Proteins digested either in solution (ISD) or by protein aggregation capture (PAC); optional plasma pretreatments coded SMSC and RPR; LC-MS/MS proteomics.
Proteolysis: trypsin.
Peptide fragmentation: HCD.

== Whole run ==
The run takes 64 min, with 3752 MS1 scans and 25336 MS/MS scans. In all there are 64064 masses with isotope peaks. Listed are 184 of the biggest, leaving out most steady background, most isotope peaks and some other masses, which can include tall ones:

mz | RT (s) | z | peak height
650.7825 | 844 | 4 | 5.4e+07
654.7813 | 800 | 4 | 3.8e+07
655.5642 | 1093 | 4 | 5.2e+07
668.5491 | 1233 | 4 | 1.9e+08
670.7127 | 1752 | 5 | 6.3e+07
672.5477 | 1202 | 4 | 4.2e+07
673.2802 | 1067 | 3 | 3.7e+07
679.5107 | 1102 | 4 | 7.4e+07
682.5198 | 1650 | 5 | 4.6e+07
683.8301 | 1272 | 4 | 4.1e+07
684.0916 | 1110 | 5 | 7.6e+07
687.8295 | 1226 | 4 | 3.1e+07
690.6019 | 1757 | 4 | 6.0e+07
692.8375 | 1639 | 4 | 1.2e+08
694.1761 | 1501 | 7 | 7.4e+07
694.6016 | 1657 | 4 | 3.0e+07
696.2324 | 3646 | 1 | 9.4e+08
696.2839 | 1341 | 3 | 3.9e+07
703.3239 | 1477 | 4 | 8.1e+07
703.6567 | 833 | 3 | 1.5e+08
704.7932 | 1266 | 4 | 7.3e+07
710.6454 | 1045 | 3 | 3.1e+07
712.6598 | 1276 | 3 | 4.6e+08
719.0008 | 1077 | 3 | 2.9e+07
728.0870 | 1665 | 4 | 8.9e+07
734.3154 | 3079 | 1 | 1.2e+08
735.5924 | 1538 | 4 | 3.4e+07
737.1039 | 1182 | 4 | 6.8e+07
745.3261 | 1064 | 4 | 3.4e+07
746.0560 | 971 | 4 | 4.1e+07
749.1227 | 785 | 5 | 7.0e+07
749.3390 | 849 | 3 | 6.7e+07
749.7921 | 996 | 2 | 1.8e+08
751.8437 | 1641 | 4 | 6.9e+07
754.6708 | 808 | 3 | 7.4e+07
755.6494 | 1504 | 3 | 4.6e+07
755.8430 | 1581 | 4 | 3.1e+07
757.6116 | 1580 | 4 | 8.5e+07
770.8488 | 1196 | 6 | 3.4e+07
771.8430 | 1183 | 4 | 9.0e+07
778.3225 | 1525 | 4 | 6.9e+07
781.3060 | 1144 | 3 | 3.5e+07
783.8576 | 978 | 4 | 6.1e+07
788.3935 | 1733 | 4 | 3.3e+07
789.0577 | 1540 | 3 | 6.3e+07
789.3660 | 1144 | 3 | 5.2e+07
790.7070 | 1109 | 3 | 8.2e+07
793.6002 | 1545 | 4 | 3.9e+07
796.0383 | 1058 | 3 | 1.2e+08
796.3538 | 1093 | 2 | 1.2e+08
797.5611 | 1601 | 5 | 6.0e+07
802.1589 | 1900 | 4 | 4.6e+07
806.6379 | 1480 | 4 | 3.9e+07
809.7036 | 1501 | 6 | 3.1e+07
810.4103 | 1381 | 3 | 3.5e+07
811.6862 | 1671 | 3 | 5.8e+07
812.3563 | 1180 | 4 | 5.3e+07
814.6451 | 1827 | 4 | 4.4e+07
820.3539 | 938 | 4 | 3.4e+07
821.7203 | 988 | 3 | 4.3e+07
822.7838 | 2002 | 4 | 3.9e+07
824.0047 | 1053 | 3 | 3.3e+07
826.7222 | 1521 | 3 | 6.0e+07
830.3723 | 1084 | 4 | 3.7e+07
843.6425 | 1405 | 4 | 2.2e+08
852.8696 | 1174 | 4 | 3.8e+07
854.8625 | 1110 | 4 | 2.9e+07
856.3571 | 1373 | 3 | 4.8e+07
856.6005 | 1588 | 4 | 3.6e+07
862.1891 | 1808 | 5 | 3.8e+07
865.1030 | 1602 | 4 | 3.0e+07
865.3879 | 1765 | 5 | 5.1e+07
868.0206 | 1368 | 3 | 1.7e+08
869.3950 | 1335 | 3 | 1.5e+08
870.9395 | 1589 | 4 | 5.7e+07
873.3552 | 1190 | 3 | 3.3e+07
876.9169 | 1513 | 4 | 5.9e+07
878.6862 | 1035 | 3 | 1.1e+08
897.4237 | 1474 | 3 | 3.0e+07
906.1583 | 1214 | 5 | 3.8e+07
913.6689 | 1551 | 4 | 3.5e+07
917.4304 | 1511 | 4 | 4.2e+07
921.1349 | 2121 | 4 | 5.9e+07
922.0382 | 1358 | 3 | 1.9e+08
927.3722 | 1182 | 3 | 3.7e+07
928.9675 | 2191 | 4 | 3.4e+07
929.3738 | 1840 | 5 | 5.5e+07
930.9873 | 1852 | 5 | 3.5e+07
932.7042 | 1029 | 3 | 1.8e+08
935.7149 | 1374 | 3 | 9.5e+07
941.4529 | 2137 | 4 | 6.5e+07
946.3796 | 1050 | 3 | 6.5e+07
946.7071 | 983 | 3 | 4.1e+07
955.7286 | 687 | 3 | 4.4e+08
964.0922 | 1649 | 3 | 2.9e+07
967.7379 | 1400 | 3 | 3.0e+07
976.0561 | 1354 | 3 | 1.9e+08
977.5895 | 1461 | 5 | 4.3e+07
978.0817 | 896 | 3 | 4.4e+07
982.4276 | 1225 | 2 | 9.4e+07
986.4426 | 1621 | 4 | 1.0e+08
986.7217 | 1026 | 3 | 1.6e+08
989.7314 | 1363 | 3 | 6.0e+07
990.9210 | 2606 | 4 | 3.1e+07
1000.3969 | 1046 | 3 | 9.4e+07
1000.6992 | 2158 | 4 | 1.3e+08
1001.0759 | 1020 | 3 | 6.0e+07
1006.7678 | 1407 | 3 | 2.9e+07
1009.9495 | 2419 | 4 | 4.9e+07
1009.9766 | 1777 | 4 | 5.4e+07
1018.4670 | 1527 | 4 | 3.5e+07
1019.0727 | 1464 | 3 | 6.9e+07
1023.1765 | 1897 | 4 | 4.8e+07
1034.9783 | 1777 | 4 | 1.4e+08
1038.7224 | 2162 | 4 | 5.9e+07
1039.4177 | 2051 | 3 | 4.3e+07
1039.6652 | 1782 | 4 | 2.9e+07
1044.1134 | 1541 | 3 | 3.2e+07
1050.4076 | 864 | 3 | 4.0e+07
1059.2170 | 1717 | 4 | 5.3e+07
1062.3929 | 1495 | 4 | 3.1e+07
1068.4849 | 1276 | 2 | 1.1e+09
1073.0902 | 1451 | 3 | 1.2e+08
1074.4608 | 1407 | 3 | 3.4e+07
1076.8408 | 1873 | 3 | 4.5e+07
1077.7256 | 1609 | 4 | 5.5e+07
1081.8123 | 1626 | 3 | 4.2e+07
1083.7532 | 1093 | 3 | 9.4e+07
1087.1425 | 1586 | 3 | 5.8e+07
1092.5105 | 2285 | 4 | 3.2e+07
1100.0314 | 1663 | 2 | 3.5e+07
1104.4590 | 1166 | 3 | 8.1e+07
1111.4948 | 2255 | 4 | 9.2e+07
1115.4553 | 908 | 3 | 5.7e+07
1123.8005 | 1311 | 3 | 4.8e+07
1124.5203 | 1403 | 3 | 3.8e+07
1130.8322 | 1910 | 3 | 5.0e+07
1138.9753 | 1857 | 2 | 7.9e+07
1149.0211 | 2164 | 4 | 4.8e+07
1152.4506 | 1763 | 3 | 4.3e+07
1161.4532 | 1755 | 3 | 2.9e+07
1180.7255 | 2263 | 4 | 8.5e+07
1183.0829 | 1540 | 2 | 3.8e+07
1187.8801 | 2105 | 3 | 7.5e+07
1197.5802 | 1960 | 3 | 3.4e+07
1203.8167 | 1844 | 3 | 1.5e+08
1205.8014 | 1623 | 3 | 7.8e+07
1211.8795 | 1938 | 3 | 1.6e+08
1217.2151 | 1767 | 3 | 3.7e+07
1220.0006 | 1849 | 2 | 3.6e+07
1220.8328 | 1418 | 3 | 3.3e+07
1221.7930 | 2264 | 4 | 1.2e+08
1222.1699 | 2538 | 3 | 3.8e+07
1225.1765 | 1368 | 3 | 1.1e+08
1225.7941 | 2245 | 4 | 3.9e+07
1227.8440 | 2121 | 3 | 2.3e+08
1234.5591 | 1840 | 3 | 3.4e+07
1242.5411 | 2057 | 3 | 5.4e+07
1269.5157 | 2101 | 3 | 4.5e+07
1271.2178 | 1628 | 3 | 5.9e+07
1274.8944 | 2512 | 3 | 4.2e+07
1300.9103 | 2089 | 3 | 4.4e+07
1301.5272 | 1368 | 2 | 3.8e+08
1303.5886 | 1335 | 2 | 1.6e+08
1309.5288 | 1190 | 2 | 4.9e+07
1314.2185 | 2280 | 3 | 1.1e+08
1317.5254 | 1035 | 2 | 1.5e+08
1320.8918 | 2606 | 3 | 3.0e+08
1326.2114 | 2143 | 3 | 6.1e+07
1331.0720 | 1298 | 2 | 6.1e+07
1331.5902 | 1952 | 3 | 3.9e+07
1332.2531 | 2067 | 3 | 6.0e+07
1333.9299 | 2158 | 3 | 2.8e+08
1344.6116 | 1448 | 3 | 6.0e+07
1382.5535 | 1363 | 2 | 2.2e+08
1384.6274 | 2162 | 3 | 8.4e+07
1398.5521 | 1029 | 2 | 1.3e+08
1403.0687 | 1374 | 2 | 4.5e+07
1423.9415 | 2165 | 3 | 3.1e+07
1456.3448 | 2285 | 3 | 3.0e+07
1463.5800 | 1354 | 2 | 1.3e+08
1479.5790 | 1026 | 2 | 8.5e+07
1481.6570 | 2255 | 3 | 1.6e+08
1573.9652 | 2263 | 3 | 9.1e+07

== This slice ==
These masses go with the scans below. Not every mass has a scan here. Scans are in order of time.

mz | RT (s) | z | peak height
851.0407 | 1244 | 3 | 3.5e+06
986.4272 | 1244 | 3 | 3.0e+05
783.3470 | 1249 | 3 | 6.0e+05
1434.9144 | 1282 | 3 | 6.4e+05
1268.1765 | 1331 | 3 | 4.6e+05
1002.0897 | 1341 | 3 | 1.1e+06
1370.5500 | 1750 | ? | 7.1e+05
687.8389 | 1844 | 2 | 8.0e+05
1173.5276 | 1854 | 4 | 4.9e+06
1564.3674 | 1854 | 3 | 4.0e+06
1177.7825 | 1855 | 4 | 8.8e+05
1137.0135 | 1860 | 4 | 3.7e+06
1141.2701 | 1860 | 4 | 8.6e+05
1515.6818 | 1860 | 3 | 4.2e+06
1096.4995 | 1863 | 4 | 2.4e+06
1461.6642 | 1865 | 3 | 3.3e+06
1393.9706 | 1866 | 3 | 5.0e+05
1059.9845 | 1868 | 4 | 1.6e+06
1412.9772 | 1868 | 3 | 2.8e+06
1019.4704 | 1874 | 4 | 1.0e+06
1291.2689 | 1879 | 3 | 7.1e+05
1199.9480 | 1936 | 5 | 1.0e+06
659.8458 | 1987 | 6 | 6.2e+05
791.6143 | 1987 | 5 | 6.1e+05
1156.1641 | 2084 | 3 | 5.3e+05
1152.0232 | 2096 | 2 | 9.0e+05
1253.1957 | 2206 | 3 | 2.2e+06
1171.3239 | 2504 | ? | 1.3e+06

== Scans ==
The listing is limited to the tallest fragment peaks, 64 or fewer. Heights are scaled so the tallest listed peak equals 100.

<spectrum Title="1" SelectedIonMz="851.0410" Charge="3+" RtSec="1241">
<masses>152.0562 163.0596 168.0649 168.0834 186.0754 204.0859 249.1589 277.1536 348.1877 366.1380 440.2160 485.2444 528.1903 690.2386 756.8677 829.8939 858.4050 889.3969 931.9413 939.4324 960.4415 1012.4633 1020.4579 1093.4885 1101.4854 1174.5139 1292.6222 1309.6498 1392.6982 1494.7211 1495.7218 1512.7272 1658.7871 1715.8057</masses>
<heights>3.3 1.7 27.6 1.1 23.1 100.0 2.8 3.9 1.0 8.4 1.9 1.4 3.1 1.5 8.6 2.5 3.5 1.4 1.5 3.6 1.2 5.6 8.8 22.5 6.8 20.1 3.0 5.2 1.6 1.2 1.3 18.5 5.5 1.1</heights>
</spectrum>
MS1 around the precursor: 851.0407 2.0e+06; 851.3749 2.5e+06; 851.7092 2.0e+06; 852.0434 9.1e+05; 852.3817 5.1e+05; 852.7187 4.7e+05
Assignments: HexNAc-2H2O oxonium at 168.0649 | HexNAc-H2O oxonium at 186.0754 | HexNAc oxonium at 204.0859 | a_2 at 249.1589 | b_2 at 277.1536 | y_3 at 348.1877 | HexHexNAc oxonium at 366.1380 | b_3 at 440.2160 | y_4 at 485.2444 | Hex2HexNAc oxonium at 528.1903 | Y1++ at 756.8677 | Y1+Fuc++ at 829.8939 | Y2++ at 858.4050 | Y3++ at 939.4324 | Y4++ at 1020.4579 | Y5++ at 1101.4854 | Y0 at 1309.6498 | Y1 at 1512.7272 | Y1+Fuc at 1658.7871 | Y2 at 1715.8057
Interpretation: YLYLASN(+1241.45)HSNK [90%]

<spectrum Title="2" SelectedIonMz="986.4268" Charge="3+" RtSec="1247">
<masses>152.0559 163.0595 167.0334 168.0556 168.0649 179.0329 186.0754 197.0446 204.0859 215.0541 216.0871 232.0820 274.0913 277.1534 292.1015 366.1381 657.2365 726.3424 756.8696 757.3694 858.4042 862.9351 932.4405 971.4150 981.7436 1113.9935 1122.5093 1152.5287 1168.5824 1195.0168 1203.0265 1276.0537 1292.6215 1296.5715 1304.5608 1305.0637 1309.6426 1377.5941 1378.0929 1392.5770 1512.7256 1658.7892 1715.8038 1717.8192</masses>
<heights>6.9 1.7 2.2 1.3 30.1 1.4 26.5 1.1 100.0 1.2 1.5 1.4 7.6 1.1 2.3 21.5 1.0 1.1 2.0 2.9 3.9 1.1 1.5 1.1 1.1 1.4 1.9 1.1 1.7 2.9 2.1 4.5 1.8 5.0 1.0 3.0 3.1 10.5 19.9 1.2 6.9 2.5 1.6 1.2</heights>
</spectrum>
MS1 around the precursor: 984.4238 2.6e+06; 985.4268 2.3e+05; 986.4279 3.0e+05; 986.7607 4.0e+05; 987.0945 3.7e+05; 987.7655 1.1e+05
Assignments: HexNAc-2H2O oxonium at 168.0649 | HexNAc-H2O oxonium at 186.0754 | HexNAc oxonium at 204.0859 | b_2 at 277.1534 | HexHexNAc oxonium at 366.1381 | Y1++ at 756.8696 | y_7 at 757.3694 | Y2++ at 858.4042 | Y0 at 1309.6426 | Y1 at 1512.7256 | Y1+Fuc at 1658.7892 | Y2 at 1715.8038
Interpretation: YLYLASNHSNK, glycosylated (about 1648 Da of glycan, composition uncertain) [90%]

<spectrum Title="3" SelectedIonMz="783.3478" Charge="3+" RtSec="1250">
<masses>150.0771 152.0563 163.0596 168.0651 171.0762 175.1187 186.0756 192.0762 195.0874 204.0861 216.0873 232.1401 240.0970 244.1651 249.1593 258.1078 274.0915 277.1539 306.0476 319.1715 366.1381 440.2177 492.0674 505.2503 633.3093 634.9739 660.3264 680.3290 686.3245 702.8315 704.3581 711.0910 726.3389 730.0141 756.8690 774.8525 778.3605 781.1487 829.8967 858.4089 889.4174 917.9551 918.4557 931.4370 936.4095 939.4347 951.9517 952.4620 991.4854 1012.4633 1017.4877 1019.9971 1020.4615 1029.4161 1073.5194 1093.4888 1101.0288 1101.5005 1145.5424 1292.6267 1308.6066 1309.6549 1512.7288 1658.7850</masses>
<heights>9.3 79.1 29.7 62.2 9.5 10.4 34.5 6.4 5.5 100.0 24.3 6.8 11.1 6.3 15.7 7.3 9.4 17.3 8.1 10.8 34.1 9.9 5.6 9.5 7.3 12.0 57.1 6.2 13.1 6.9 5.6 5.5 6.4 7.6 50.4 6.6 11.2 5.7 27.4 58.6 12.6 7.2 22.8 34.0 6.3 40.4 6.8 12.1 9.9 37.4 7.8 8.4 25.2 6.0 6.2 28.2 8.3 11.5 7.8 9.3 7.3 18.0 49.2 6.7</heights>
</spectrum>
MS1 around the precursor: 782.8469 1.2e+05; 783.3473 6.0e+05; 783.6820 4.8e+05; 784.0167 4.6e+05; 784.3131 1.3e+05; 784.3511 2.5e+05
Assignments: HexNAc-2H2O oxonium at 168.0651 | HexNAc-H2O oxonium at 186.0756 | HexNAc oxonium at 204.0861 | a_2 at 249.1593 | b_2 at 277.1539 | HexHexNAc oxonium at 366.1381 | b_3 at 440.2177 | y_6 at 686.3245 | Y1++ at 756.8690 | Y1+Fuc++ at 829.8967 | Y2++ at 858.4089 | Y2+Fuc++ at 931.4370 | Y3++ at 939.4347 | Y4++ at 1020.4615 | Y5++ at 1101.5005 | b_10-H2O at 1145.5424 | Y0 at 1309.6549 | Y1 at 1512.7288 | Y1+Fuc at 1658.7850
Interpretation: YLYLASN(+1038.38)HSNK [90%]

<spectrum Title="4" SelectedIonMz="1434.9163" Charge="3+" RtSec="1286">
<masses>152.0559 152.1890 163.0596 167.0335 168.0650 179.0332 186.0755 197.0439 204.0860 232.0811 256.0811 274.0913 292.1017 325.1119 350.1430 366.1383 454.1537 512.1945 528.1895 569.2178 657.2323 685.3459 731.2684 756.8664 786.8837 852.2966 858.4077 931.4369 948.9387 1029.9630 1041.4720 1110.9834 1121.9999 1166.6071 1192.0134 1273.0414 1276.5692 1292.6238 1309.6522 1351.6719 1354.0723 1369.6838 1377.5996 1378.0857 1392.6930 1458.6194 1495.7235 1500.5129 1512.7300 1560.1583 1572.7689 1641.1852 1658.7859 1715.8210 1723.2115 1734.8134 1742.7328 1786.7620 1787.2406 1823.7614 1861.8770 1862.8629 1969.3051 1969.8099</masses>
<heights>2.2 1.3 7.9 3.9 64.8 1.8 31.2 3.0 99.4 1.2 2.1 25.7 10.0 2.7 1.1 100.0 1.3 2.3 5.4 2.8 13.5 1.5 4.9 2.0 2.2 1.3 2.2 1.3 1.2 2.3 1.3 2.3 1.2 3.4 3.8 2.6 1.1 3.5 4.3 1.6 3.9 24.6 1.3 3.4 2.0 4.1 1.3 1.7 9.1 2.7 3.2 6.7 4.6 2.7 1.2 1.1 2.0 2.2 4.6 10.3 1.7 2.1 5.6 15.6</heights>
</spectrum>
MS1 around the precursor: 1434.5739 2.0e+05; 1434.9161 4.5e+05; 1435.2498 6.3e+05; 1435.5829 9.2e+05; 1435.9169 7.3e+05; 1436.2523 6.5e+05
Assignments: no ion series assigned
Interpretation: no reliable match

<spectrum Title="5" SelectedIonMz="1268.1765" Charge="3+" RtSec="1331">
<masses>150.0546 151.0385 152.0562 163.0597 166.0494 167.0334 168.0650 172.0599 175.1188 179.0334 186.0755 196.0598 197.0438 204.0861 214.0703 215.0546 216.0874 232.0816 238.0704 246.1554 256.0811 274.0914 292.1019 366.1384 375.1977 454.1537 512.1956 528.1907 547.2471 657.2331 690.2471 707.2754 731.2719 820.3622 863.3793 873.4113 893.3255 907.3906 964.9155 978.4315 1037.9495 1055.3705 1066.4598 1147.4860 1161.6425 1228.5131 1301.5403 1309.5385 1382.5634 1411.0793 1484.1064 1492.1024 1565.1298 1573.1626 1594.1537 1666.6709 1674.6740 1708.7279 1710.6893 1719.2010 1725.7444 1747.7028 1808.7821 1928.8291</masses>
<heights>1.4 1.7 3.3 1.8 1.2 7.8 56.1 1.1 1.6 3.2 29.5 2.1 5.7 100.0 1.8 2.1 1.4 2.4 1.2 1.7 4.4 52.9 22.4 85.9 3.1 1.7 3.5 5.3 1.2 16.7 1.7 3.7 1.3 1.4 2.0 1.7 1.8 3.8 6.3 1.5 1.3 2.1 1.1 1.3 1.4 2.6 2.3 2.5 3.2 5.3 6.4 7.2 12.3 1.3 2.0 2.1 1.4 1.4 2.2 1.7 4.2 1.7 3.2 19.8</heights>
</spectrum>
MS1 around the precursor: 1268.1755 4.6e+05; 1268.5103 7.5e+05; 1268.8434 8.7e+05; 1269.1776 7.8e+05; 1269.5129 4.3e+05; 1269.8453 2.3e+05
Assignments: HexNAc-2H2O oxonium at 168.0650 | y_1 at 175.1188 | HexNAc-H2O oxonium at 186.0755 | HexNAc oxonium at 204.0861 | y_2 at 246.1554 | HexHexNAc oxonium at 366.1384 | y_3 at 375.1977 | HexHexNAcFuc oxonium at 512.1956 | Hex2HexNAc oxonium at 528.1907 | y_5 at 547.2471 | y_6-NH3 at 690.2471 | y_6 at 707.2754 | y_7 at 820.3622 | Y0++ at 863.3793 | y_8 at 907.3906 | Y1++ at 964.9155 | y_9 at 978.4315 | Y1+Fuc++ at 1037.9495 | Y2++ at 1066.4598 | Y3++ at 1147.4860 | Y4++ at 1228.5131 | Y5++ at 1309.5385 | Y0 at 1725.7444 | Y1 at 1928.8291
Interpretation: LTSC(+57.02)ATNASIC(+57.02)GDEAR with an N-glycan of about 2077 Da, composition not settled [90%]

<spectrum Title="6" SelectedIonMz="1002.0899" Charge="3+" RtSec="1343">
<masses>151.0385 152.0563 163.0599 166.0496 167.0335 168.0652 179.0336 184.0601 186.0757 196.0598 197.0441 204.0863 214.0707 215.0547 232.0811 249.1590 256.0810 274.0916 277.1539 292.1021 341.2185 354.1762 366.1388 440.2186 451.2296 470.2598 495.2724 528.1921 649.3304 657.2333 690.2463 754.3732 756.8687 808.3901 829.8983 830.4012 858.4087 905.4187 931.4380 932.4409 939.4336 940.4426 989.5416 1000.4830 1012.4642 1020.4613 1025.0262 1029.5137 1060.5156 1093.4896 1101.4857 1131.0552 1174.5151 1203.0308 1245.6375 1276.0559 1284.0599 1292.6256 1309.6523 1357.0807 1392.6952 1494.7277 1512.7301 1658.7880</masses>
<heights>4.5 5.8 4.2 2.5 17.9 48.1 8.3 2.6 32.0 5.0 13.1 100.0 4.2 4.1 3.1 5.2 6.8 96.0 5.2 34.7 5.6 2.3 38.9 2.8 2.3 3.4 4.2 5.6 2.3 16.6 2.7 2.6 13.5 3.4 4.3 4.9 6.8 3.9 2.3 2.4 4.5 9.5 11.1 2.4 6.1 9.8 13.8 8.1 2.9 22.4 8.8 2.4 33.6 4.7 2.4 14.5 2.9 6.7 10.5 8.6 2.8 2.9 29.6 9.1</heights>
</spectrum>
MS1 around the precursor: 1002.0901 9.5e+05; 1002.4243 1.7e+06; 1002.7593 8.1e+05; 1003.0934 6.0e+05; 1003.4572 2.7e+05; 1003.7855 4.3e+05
Assignments: HexNAc-2H2O oxonium at 168.0652 | HexNAc-H2O oxonium at 186.0757 | HexNAc oxonium at 204.0863 | a_2 at 249.1590 | NeuAc-H2O oxonium at 274.0916 | b_2 at 277.1539 | NeuAc oxonium at 292.1021 | HexHexNAc oxonium at 366.1388 | b_3 at 440.2186 | Hex2HexNAc oxonium at 528.1921 | HexHexNAcNeuAc oxonium at 657.2333 | Y1++ at 756.8687 | b_7-NH3 at 808.3901 | Y1+Fuc++ at 829.8983 | Y1+Fuc++ iso1 at 830.4012 | Y2++ at 858.4087 | Y2+Fuc++ at 931.4380 | Y3++ at 939.4336 | Y4++ at 1020.4613 | Y5++ at 1101.4857 | Y0 at 1309.6523 | Y1 at 1512.7301 | Y1+Fuc at 1658.7880
Interpretation: YLYLASN(+1694.60)HSNK [90%]

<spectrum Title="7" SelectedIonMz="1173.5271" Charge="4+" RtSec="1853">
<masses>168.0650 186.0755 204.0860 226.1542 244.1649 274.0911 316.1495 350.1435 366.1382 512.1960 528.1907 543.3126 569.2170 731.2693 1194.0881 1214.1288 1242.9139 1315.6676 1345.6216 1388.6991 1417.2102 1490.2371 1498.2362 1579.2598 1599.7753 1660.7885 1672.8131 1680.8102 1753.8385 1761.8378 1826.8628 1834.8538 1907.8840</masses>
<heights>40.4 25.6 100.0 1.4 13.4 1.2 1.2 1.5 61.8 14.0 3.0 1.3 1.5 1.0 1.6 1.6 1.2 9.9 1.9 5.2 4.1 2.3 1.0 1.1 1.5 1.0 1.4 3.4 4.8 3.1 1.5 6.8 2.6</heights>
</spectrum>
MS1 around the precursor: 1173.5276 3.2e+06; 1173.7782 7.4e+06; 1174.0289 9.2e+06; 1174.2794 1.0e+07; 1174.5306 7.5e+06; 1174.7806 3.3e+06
Assignments: no ion series assigned
Interpretation: no peptide assigned

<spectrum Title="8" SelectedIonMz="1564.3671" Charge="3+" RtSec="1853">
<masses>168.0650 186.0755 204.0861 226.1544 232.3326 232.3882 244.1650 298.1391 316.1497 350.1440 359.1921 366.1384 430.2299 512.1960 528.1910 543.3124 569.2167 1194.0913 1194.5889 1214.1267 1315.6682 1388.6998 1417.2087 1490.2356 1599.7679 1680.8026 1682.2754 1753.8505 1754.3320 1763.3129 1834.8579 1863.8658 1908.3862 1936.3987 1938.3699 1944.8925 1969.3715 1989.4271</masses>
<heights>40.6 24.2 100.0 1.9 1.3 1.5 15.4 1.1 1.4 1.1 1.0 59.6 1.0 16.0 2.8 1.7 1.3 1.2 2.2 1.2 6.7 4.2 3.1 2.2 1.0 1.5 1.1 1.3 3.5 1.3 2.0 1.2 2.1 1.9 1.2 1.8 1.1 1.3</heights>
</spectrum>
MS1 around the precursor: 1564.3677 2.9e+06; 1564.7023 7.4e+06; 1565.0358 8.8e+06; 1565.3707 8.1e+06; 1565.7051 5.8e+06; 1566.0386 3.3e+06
Assignments: HexNAc-2H2O oxonium at 168.0650 | HexNAc-H2O oxonium at 186.0755 | HexNAc oxonium at 204.0861 | y_2-H2O at 226.1544 | y_2 at 244.1650 | b_3-H2O at 298.1391 | b_3 at 316.1497 | y_3 at 359.1921 | HexHexNAc oxonium at 366.1384 | y_4 at 430.2299 | HexHexNAcFuc oxonium at 512.1960 | Hex2HexNAc oxonium at 528.1910 | y_5 at 543.3124 | Y0++ at 1214.1267 | Y1++ at 1315.6682 | Y1+Fuc++ at 1388.6998 | Y2++ at 1417.2087 | Y2+Fuc++ at 1490.2356 | b_16-H2O at 1753.8505
Interpretation: LDSLVAQQLQSKNEC(+57.02)GILADPK with an N-glycan of about 2264 Da, composition not settled [90%]

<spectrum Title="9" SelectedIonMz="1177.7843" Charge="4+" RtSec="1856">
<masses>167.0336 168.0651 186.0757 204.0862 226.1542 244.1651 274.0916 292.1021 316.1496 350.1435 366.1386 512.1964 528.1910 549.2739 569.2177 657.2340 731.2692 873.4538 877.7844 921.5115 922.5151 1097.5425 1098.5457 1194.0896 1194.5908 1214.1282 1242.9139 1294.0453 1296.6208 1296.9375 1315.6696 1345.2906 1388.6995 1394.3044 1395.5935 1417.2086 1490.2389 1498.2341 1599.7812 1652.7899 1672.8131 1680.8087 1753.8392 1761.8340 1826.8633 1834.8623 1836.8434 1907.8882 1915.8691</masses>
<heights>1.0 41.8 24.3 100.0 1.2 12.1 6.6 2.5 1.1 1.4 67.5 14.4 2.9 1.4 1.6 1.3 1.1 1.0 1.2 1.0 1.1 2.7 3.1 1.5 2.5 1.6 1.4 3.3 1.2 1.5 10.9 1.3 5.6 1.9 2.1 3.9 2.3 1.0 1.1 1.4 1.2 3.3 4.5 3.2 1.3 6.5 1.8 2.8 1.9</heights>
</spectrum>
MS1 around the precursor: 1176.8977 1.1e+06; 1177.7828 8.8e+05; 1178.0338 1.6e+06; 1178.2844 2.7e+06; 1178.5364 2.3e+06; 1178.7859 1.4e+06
Assignments: no ion series assigned
Interpretation: unassigned

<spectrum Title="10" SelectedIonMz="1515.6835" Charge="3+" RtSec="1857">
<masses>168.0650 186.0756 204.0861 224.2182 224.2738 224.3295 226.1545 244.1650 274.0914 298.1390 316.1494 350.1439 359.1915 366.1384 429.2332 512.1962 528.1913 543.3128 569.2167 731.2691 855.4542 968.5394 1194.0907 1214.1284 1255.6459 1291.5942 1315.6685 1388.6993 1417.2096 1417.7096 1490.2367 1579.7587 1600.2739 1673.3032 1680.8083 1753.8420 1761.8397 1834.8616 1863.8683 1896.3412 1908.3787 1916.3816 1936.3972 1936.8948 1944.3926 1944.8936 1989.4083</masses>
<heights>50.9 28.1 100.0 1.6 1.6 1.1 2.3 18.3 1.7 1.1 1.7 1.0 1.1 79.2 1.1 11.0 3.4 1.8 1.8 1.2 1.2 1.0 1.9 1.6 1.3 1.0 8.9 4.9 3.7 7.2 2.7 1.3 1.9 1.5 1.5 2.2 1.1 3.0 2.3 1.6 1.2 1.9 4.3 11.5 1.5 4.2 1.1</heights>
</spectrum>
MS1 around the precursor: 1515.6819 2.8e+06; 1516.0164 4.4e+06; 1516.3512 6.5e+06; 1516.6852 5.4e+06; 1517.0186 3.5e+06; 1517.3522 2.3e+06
Assignments: HexNAc-2H2O oxonium at 168.0650 | HexNAc-H2O oxonium at 186.0756 | HexNAc oxonium at 204.0861 | y_2-H2O at 226.1545 | y_2 at 244.1650 | b_3-H2O at 298.1390 | b_3 at 316.1494 | y_3 at 359.1915 | HexHexNAc oxonium at 366.1384 | b_4 at 429.2332 | HexHexNAcFuc oxonium at 512.1962 | Hex2HexNAc oxonium at 528.1913 | y_5 at 543.3128 | b_8 at 855.4542 | b_9 at 968.5394 | Y0++ at 1214.1284 | Y1++ at 1315.6685 | Y1+Fuc++ at 1388.6993 | Y2++ at 1417.2096 | Y2++ iso1 at 1417.7096 | Y2+Fuc++ at 1490.2367 | b_16-H2O at 1753.8420
Interpretation: LDSLVAQQLQSKNEC(+57.02)GILADPK plus an N-glycan near 2118 Da; its composition is open [90%]

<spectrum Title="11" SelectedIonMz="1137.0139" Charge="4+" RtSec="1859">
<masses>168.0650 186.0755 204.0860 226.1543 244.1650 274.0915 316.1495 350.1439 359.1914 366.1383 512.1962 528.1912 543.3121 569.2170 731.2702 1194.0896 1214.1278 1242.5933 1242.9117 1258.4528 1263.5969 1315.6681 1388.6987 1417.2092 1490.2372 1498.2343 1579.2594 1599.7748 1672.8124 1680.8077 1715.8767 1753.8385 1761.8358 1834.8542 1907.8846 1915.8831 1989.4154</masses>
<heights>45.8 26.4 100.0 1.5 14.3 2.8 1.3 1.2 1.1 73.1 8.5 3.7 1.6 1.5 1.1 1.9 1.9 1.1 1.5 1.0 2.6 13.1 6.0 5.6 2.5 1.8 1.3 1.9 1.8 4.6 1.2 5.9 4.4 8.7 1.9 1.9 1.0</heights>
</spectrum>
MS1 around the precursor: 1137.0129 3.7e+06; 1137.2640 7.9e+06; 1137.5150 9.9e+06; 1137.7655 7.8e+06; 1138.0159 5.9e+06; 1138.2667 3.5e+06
Assignments: no ion series assigned
Interpretation: unidentified

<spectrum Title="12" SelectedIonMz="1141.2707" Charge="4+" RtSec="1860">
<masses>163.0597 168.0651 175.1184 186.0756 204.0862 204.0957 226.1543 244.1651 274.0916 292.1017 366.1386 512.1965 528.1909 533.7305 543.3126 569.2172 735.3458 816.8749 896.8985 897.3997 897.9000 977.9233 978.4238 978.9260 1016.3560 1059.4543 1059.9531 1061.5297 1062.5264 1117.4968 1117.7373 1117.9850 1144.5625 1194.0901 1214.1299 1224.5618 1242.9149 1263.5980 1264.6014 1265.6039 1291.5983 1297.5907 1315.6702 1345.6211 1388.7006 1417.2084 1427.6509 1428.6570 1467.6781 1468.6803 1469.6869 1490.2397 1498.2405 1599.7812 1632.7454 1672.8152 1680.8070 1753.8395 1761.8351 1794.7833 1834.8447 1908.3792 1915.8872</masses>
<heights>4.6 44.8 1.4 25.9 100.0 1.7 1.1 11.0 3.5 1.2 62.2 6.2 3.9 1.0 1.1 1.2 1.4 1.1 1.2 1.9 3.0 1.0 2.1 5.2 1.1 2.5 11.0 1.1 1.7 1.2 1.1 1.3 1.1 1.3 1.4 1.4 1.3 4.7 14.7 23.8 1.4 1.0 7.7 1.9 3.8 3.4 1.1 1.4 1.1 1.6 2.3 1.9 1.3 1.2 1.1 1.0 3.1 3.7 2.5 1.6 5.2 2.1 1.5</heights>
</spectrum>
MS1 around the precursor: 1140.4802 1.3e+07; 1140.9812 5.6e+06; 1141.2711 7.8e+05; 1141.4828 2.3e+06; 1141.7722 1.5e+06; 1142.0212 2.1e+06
Assignments: no ion series assigned
Interpretation: no confident match

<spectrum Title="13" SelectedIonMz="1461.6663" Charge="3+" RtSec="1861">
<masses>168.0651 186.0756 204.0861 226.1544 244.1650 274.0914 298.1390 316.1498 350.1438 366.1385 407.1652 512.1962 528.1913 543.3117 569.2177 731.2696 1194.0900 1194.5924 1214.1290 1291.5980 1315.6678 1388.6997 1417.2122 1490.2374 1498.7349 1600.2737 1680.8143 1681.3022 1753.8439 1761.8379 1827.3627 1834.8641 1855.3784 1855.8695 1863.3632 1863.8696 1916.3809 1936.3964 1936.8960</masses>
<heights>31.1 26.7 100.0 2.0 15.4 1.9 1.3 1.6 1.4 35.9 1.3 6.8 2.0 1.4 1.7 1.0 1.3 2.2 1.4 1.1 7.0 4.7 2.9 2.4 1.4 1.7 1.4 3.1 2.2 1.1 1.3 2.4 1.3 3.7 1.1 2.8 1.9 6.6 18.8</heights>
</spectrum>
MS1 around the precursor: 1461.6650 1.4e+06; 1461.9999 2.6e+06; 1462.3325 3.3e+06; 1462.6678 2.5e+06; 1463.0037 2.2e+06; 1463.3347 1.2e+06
Assignments: no ion series assigned
Interpretation: unidentified

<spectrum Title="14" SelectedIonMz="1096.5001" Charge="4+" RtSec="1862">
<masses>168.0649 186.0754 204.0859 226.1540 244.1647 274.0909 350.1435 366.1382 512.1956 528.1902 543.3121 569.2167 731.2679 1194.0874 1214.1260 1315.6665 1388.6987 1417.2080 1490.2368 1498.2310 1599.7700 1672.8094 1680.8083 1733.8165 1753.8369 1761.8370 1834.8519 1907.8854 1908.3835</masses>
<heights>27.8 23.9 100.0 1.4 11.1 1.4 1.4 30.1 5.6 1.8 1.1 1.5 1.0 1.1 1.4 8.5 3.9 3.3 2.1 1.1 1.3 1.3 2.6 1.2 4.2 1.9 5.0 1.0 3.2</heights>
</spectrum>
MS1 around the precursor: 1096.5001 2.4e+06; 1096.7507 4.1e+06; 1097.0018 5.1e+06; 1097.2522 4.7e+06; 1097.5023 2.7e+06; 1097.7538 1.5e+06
Assignments: no ion series assigned
Interpretation: no confident match

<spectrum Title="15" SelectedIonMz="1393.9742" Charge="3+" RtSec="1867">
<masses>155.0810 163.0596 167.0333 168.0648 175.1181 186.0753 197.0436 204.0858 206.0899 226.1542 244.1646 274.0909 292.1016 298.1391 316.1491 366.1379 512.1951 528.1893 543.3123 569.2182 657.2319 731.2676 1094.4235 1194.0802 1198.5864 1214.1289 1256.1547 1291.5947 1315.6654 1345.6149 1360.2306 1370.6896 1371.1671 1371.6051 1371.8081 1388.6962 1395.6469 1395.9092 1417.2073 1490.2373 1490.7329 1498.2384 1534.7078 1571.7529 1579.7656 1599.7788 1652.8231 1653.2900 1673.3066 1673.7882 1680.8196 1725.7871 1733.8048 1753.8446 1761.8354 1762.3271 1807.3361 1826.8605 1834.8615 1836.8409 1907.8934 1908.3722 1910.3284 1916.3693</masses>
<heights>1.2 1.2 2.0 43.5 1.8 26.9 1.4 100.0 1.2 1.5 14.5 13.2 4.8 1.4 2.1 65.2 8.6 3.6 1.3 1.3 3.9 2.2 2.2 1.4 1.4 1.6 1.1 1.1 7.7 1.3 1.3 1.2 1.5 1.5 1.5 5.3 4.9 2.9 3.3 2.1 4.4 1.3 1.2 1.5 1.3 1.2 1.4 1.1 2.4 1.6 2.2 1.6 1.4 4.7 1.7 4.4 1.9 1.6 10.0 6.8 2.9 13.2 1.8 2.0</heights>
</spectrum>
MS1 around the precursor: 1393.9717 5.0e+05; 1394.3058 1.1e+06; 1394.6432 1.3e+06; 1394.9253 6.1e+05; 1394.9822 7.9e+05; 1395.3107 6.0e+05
Assignments: no ion series assigned
Interpretation: none found

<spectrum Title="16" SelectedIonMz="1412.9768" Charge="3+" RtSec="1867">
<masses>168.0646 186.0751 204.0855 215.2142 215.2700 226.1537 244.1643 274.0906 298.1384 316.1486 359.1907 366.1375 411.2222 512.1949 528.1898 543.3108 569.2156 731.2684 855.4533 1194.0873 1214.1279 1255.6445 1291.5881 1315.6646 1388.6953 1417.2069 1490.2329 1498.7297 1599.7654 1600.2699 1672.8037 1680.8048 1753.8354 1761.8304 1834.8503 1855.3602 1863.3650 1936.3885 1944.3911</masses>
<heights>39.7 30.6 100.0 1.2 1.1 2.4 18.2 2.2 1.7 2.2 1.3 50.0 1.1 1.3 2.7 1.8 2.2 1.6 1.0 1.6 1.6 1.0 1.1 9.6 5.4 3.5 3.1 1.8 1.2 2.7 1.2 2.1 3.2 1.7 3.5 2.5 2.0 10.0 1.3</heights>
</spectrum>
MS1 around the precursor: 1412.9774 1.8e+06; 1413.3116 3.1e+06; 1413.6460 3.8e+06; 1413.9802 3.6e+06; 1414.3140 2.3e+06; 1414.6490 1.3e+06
Assignments: HexNAc-2H2O oxonium at 168.0646 | HexNAc-H2O oxonium at 186.0751 | HexNAc oxonium at 204.0855 | y_2-H2O at 226.1537 | y_2 at 244.1643 | b_3-H2O at 298.1384 | b_3 at 316.1486 | y_3 at 359.1907 | HexHexNAc oxonium at 366.1375 | b_4-H2O at 411.2222 | HexHexNAcFuc oxonium at 512.1949 | Hex2HexNAc oxonium at 528.1898 | y_5 at 543.3108 | b_8 at 855.4533 | Y0++ at 1214.1279 | Y1++ at 1315.6646 | Y1+Fuc++ at 1388.6953 | Y2++ at 1417.2069 | Y2+Fuc++ at 1490.2329 | b_16-H2O at 1753.8354
Interpretation: LDSLVAQQLQSKN(+1809.67)EC(+57.02)GILADPK [90%]

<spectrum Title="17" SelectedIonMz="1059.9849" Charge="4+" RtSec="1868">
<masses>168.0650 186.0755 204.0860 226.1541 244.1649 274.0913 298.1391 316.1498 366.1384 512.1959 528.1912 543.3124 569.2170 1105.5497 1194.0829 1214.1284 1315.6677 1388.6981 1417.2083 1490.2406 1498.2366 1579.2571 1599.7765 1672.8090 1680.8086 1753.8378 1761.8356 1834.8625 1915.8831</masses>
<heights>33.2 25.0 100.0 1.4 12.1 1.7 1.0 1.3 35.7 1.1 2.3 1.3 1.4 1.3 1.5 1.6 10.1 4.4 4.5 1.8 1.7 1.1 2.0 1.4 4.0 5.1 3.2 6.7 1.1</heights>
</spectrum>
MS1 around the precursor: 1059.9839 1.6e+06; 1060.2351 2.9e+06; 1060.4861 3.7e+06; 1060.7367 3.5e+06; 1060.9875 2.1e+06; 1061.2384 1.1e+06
Assignments: no ion series assigned
Interpretation: no confident match

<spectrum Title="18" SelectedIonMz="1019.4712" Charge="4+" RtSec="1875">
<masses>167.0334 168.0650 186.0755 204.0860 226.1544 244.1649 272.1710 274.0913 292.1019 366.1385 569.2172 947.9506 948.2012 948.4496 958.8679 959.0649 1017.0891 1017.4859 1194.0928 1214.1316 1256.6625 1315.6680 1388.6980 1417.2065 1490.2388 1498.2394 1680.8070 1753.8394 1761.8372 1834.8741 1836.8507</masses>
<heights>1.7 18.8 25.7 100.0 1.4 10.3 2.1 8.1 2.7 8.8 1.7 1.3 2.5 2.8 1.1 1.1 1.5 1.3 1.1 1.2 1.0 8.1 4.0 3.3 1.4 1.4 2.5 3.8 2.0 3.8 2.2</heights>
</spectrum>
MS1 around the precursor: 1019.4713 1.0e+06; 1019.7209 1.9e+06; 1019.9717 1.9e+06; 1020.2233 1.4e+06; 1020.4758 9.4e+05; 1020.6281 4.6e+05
Assignments: no ion series assigned
Interpretation: not identified

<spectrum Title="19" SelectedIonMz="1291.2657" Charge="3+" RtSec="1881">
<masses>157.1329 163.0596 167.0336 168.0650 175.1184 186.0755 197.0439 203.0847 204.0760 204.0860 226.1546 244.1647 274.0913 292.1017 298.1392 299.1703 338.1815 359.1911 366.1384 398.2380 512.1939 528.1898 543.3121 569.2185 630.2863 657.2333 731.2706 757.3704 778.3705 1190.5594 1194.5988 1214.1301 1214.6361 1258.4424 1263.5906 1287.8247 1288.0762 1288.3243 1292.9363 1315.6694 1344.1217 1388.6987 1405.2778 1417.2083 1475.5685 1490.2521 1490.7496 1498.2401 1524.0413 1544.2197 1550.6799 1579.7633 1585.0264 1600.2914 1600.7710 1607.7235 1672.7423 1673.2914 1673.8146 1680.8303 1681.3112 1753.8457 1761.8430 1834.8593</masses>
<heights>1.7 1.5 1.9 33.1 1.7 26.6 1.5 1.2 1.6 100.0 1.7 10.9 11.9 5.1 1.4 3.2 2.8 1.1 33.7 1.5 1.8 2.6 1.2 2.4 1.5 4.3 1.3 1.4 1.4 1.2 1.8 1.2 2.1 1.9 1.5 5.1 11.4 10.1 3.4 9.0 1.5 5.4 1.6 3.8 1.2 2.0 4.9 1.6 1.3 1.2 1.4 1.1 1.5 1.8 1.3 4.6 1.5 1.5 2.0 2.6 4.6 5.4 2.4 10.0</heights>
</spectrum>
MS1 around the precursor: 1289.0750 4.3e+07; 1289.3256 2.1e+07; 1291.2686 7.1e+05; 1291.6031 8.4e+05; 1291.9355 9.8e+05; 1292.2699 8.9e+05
Assignments: no ion series assigned
Interpretation: unidentified

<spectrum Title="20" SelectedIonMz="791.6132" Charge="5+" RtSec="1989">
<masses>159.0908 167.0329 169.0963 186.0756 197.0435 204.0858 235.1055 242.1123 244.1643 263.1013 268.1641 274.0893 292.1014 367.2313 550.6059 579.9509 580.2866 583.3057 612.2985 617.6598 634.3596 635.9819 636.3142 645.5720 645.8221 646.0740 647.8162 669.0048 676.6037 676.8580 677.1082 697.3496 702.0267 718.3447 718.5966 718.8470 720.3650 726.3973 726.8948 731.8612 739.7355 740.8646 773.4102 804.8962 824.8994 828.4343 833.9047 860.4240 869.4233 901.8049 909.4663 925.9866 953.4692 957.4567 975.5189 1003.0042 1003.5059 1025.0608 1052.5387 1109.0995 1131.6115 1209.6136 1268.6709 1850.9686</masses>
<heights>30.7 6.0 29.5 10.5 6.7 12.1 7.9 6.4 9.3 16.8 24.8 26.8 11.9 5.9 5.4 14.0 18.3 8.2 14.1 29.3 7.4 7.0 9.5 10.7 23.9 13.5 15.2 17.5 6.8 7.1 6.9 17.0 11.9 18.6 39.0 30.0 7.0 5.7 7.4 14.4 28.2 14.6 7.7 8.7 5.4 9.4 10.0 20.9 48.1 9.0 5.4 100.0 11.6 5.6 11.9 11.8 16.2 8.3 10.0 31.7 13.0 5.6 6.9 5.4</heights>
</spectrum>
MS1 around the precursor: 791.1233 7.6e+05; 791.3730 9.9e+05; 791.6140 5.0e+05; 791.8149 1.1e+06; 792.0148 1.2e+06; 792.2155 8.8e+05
Assignments: imm. W at 159.0908 | internal-AP at 169.0963 | internal-PGS at 242.1123 | internal-PAV at 268.1641 | internal-PAVV at 367.2313 | b_16+++ at 579.9509 | b_16+++ iso1 at 580.2866 | internal-PGSLID at 583.3057 | b_11++ at 612.2985 | y_17+++ at 617.6598 | b_18+++ at 635.9819 | b_18+++ iso1 at 636.3142 | b_12++ at 647.8162 | b_19+++ at 669.0048 | b_13++ at 697.3496 | b_20+++ at 702.0267 | b_14-H2O++ at 731.8612 | y_21+++ at 739.7355 | b_14++ at 740.8646 | b_15-H2O++ at 824.8994 | b_15++ at 833.9047 | b_16-H2O++ at 860.4240 | b_16++ at 869.4233 | y_17++ at 925.9866 | b_18++ at 953.4692 | y_18++ at 975.5189 | b_19++ at 1003.0042 | b_19++ iso1 at 1003.5059 | y_19++ at 1025.0608 | b_20++ at 1052.5387 | y_21++ at 1109.0995 | y_10 at 1131.6115 | y_11 at 1268.6709 | y_17 at 1850.9686
Interpretation: KINNAHTIGC(+57.02)NAVSWAPAVVPGSLIDHPSGQKPNYIK [90%]

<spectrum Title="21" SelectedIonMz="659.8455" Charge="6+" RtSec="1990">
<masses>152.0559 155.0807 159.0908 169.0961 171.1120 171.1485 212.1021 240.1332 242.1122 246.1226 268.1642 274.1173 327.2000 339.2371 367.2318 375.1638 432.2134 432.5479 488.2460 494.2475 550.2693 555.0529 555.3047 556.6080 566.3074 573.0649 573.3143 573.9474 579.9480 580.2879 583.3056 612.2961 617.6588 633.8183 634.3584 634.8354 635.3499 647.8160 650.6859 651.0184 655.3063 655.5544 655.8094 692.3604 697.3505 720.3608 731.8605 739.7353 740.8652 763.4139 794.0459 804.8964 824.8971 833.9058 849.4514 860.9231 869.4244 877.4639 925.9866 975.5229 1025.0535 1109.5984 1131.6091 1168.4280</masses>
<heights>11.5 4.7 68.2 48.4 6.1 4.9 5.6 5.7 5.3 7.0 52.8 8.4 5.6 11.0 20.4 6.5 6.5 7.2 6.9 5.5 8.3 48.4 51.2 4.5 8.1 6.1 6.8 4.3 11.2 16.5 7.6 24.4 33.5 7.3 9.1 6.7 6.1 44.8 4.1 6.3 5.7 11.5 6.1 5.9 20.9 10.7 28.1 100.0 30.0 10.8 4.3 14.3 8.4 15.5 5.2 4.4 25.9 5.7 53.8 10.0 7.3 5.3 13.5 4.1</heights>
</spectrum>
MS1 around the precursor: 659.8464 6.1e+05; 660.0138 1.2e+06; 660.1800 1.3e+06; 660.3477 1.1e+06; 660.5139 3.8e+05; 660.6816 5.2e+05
Same neutral mass as scan 20, in a different charge state and at about the same time. The peaks in common include scan 20's b_16++, b_16+++, y_10, y_17++, y_17+++, y_18++, y_19++ and y_21+++.
Assignments: internal-PG at 155.0807 | imm. W at 159.0908 | internal-AP at 169.0961 | internal-IG at 171.1120 | internal-PN at 212.1021 | internal-APA at 240.1332 | internal-PGS at 242.1122 | internal-SW-CO at 246.1226 | internal-PAV at 268.1642 | internal-SW at 274.1173 | internal-PAVV at 367.2318 | internal-PNY at 375.1638 | b_12+++ at 432.2134 | b_12+++ iso1 at 432.5479 | internal-PNYI at 488.2460 | b_14+++ at 494.2475 | y_10++ at 566.3074 | b_16+++ at 579.9480 | b_16+++ iso1 at 580.2879 | internal-PGSLID at 583.3056 | b_11++ at 612.2961 | y_17+++ at 617.6588 | y_5 at 634.3584 | y_11++ at 634.8354 | b_12++ at 647.8160 | y_18+++ at 650.6859 | y_18+++ iso1 at 651.0184 | b_13++ at 697.3505 | b_14-H2O++ at 731.8605 | y_21+++ at 739.7353 | b_14++ at 740.8652 | y_22+++ at 763.4139 | b_15-H2O++ at 824.8971 | b_15++ at 833.9058 | b_16++ at 869.4244 | y_16++ at 877.4639 | y_17++ at 925.9866 | y_18++ at 975.5229 | y_19++ at 1025.0535 | y_10 at 1131.6091
Interpretation: KINNAHTIGC(+57.02)NAVSWAPAVVPGSLIDHPSGQKPNYIK [90%]

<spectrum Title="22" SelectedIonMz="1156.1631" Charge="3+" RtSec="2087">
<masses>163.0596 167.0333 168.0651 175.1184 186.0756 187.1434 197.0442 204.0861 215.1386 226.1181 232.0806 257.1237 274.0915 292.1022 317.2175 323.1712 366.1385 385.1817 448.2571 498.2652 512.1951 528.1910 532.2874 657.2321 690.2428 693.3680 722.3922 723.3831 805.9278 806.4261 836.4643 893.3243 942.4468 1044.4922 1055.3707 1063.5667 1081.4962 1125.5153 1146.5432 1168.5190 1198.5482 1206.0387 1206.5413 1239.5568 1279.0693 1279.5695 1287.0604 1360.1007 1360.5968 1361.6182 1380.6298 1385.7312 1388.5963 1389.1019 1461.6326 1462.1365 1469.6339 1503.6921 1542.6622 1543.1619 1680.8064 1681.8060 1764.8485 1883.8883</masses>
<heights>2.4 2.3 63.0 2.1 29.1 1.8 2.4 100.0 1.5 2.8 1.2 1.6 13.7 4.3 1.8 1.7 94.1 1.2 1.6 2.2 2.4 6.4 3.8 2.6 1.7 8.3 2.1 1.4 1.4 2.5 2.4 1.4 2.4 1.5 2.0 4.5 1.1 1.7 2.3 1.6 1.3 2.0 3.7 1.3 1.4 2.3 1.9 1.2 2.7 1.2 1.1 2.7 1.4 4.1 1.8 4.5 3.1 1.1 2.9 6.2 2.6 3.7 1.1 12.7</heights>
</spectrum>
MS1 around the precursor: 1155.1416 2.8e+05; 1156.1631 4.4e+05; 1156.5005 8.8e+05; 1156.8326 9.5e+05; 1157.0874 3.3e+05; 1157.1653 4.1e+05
Assignments: HexNAc-2H2O oxonium at 168.0651 | HexNAc-H2O oxonium at 186.0756 | a_2 at 187.1434 | HexNAc oxonium at 204.0861 | b_2 at 215.1386 | y_3 at 317.2175 | HexHexNAc oxonium at 366.1385 | y_4 at 448.2571 | Hex2HexNAc oxonium at 528.1910 | y_7 at 806.4261 | Y1++ at 942.4468 | y_9 at 1081.4962 | y_10 at 1168.5190 | Y4++ at 1206.0387 | Y4++ iso1 at 1206.5413 | y_11 at 1239.5568 | Y5++ at 1287.0604 | Y0 at 1680.8064 | Y0 iso1 at 1681.8060 | Y1 at 1883.8883
Interpretation: TLLNASC(+57.02)DNMLMGIK, glycosylated (about 1785 Da of glycan, composition uncertain), taking the precursor as the M+1 isotope peak [90%]

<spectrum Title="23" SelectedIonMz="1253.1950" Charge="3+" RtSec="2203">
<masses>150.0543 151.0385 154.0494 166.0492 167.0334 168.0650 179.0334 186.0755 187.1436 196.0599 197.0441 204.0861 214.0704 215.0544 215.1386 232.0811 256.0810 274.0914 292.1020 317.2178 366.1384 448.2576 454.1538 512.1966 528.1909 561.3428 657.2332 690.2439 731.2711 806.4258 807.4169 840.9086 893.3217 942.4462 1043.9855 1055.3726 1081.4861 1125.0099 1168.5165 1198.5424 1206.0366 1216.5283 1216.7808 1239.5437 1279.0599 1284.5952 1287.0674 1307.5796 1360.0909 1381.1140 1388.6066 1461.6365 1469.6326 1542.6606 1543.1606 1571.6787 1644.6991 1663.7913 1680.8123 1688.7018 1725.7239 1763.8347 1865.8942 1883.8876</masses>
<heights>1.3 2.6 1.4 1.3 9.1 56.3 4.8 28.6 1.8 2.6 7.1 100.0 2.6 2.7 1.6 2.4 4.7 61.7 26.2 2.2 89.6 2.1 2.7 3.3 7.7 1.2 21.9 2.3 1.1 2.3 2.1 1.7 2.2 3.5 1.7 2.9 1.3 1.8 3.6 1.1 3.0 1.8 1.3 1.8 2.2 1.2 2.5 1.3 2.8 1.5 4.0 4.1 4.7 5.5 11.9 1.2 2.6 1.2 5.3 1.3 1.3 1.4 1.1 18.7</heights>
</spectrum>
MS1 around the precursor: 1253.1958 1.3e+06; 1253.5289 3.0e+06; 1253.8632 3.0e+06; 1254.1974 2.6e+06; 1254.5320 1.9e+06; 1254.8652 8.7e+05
Assignments: HexNAc-2H2O oxonium at 168.0650 | HexNAc-H2O oxonium at 186.0755 | a_2 at 187.1436 | HexNAc oxonium at 204.0861 | b_2 at 215.1386 | y_3 at 317.2178 | HexHexNAc oxonium at 366.1384 | y_4 at 448.2576 | HexHexNAcFuc oxonium at 512.1966 | Hex2HexNAc oxonium at 528.1909 | y_5 at 561.3428 | y_7 at 806.4258 | Y0++ at 840.9086 | Y1++ at 942.4462 | Y2++ at 1043.9855 | y_9 at 1081.4861 | Y3++ at 1125.0099 | y_10 at 1168.5165 | Y4++ at 1206.0366 | b_11-NH3 at 1216.5283 | y_11 at 1239.5437 | Y5++ at 1287.0674 | Y0 at 1680.8123 | Y1 at 1883.8876
Interpretation: TLLNASC(+57.02)DNMLMGIK with an N-glycan of about 2077 Da, composition not settled [90%]

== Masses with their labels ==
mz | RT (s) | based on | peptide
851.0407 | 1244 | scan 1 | YLYLASN(+1241.45)HSNK
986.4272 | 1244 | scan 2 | YLYLASNHSNK, glycosylated (about 1648 Da of glycan, composition uncertain)
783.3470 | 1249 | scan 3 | YLYLASN(+1038.38)HSNK
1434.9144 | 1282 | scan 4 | unknown
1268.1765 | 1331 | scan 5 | LTSC(+57.02)ATNASIC(+57.02)GDEAR, glycosylated (about 2077 Da of glycan, composition uncertain)
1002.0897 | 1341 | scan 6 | YLYLASN(+1694.60)HSNK
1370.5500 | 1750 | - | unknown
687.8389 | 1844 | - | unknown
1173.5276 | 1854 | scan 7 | unknown
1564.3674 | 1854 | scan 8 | LDSLVAQQLQSKNEC(+57.02)GILADPK plus an N-glycan near 2264 Da; its composition is open
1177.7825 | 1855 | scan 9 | unknown
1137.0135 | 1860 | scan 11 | unknown
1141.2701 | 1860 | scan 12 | unknown
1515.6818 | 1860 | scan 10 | LDSLVAQQLQSKNEC(+57.02)GILADPK with an N-glycan of about 2118 Da, composition not settled
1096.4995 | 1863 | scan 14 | unknown
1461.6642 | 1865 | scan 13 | unknown
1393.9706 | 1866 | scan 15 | unknown
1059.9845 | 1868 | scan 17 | unknown
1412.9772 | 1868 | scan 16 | LDSLVAQQLQSKN(+1809.67)EC(+57.02)GILADPK
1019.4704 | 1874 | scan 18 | unknown
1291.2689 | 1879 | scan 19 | unknown
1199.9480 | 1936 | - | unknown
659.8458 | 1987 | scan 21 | KINNAHTIGC(+57.02)NAVSWAPAVVPGSLIDHPSGQKPNYIK
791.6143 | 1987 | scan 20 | KINNAHTIGC(+57.02)NAVSWAPAVVPGSLIDHPSGQKPNYIK
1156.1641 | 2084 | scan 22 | TLLNASC(+57.02)DNMLMGIK plus an N-glycan near 1785 Da; its composition is open, taking the precursor as the M+1 isotope peak
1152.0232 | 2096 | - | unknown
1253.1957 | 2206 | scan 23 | TLLNASC(+57.02)DNMLMGIK plus an N-glycan near 2077 Da; its composition is open
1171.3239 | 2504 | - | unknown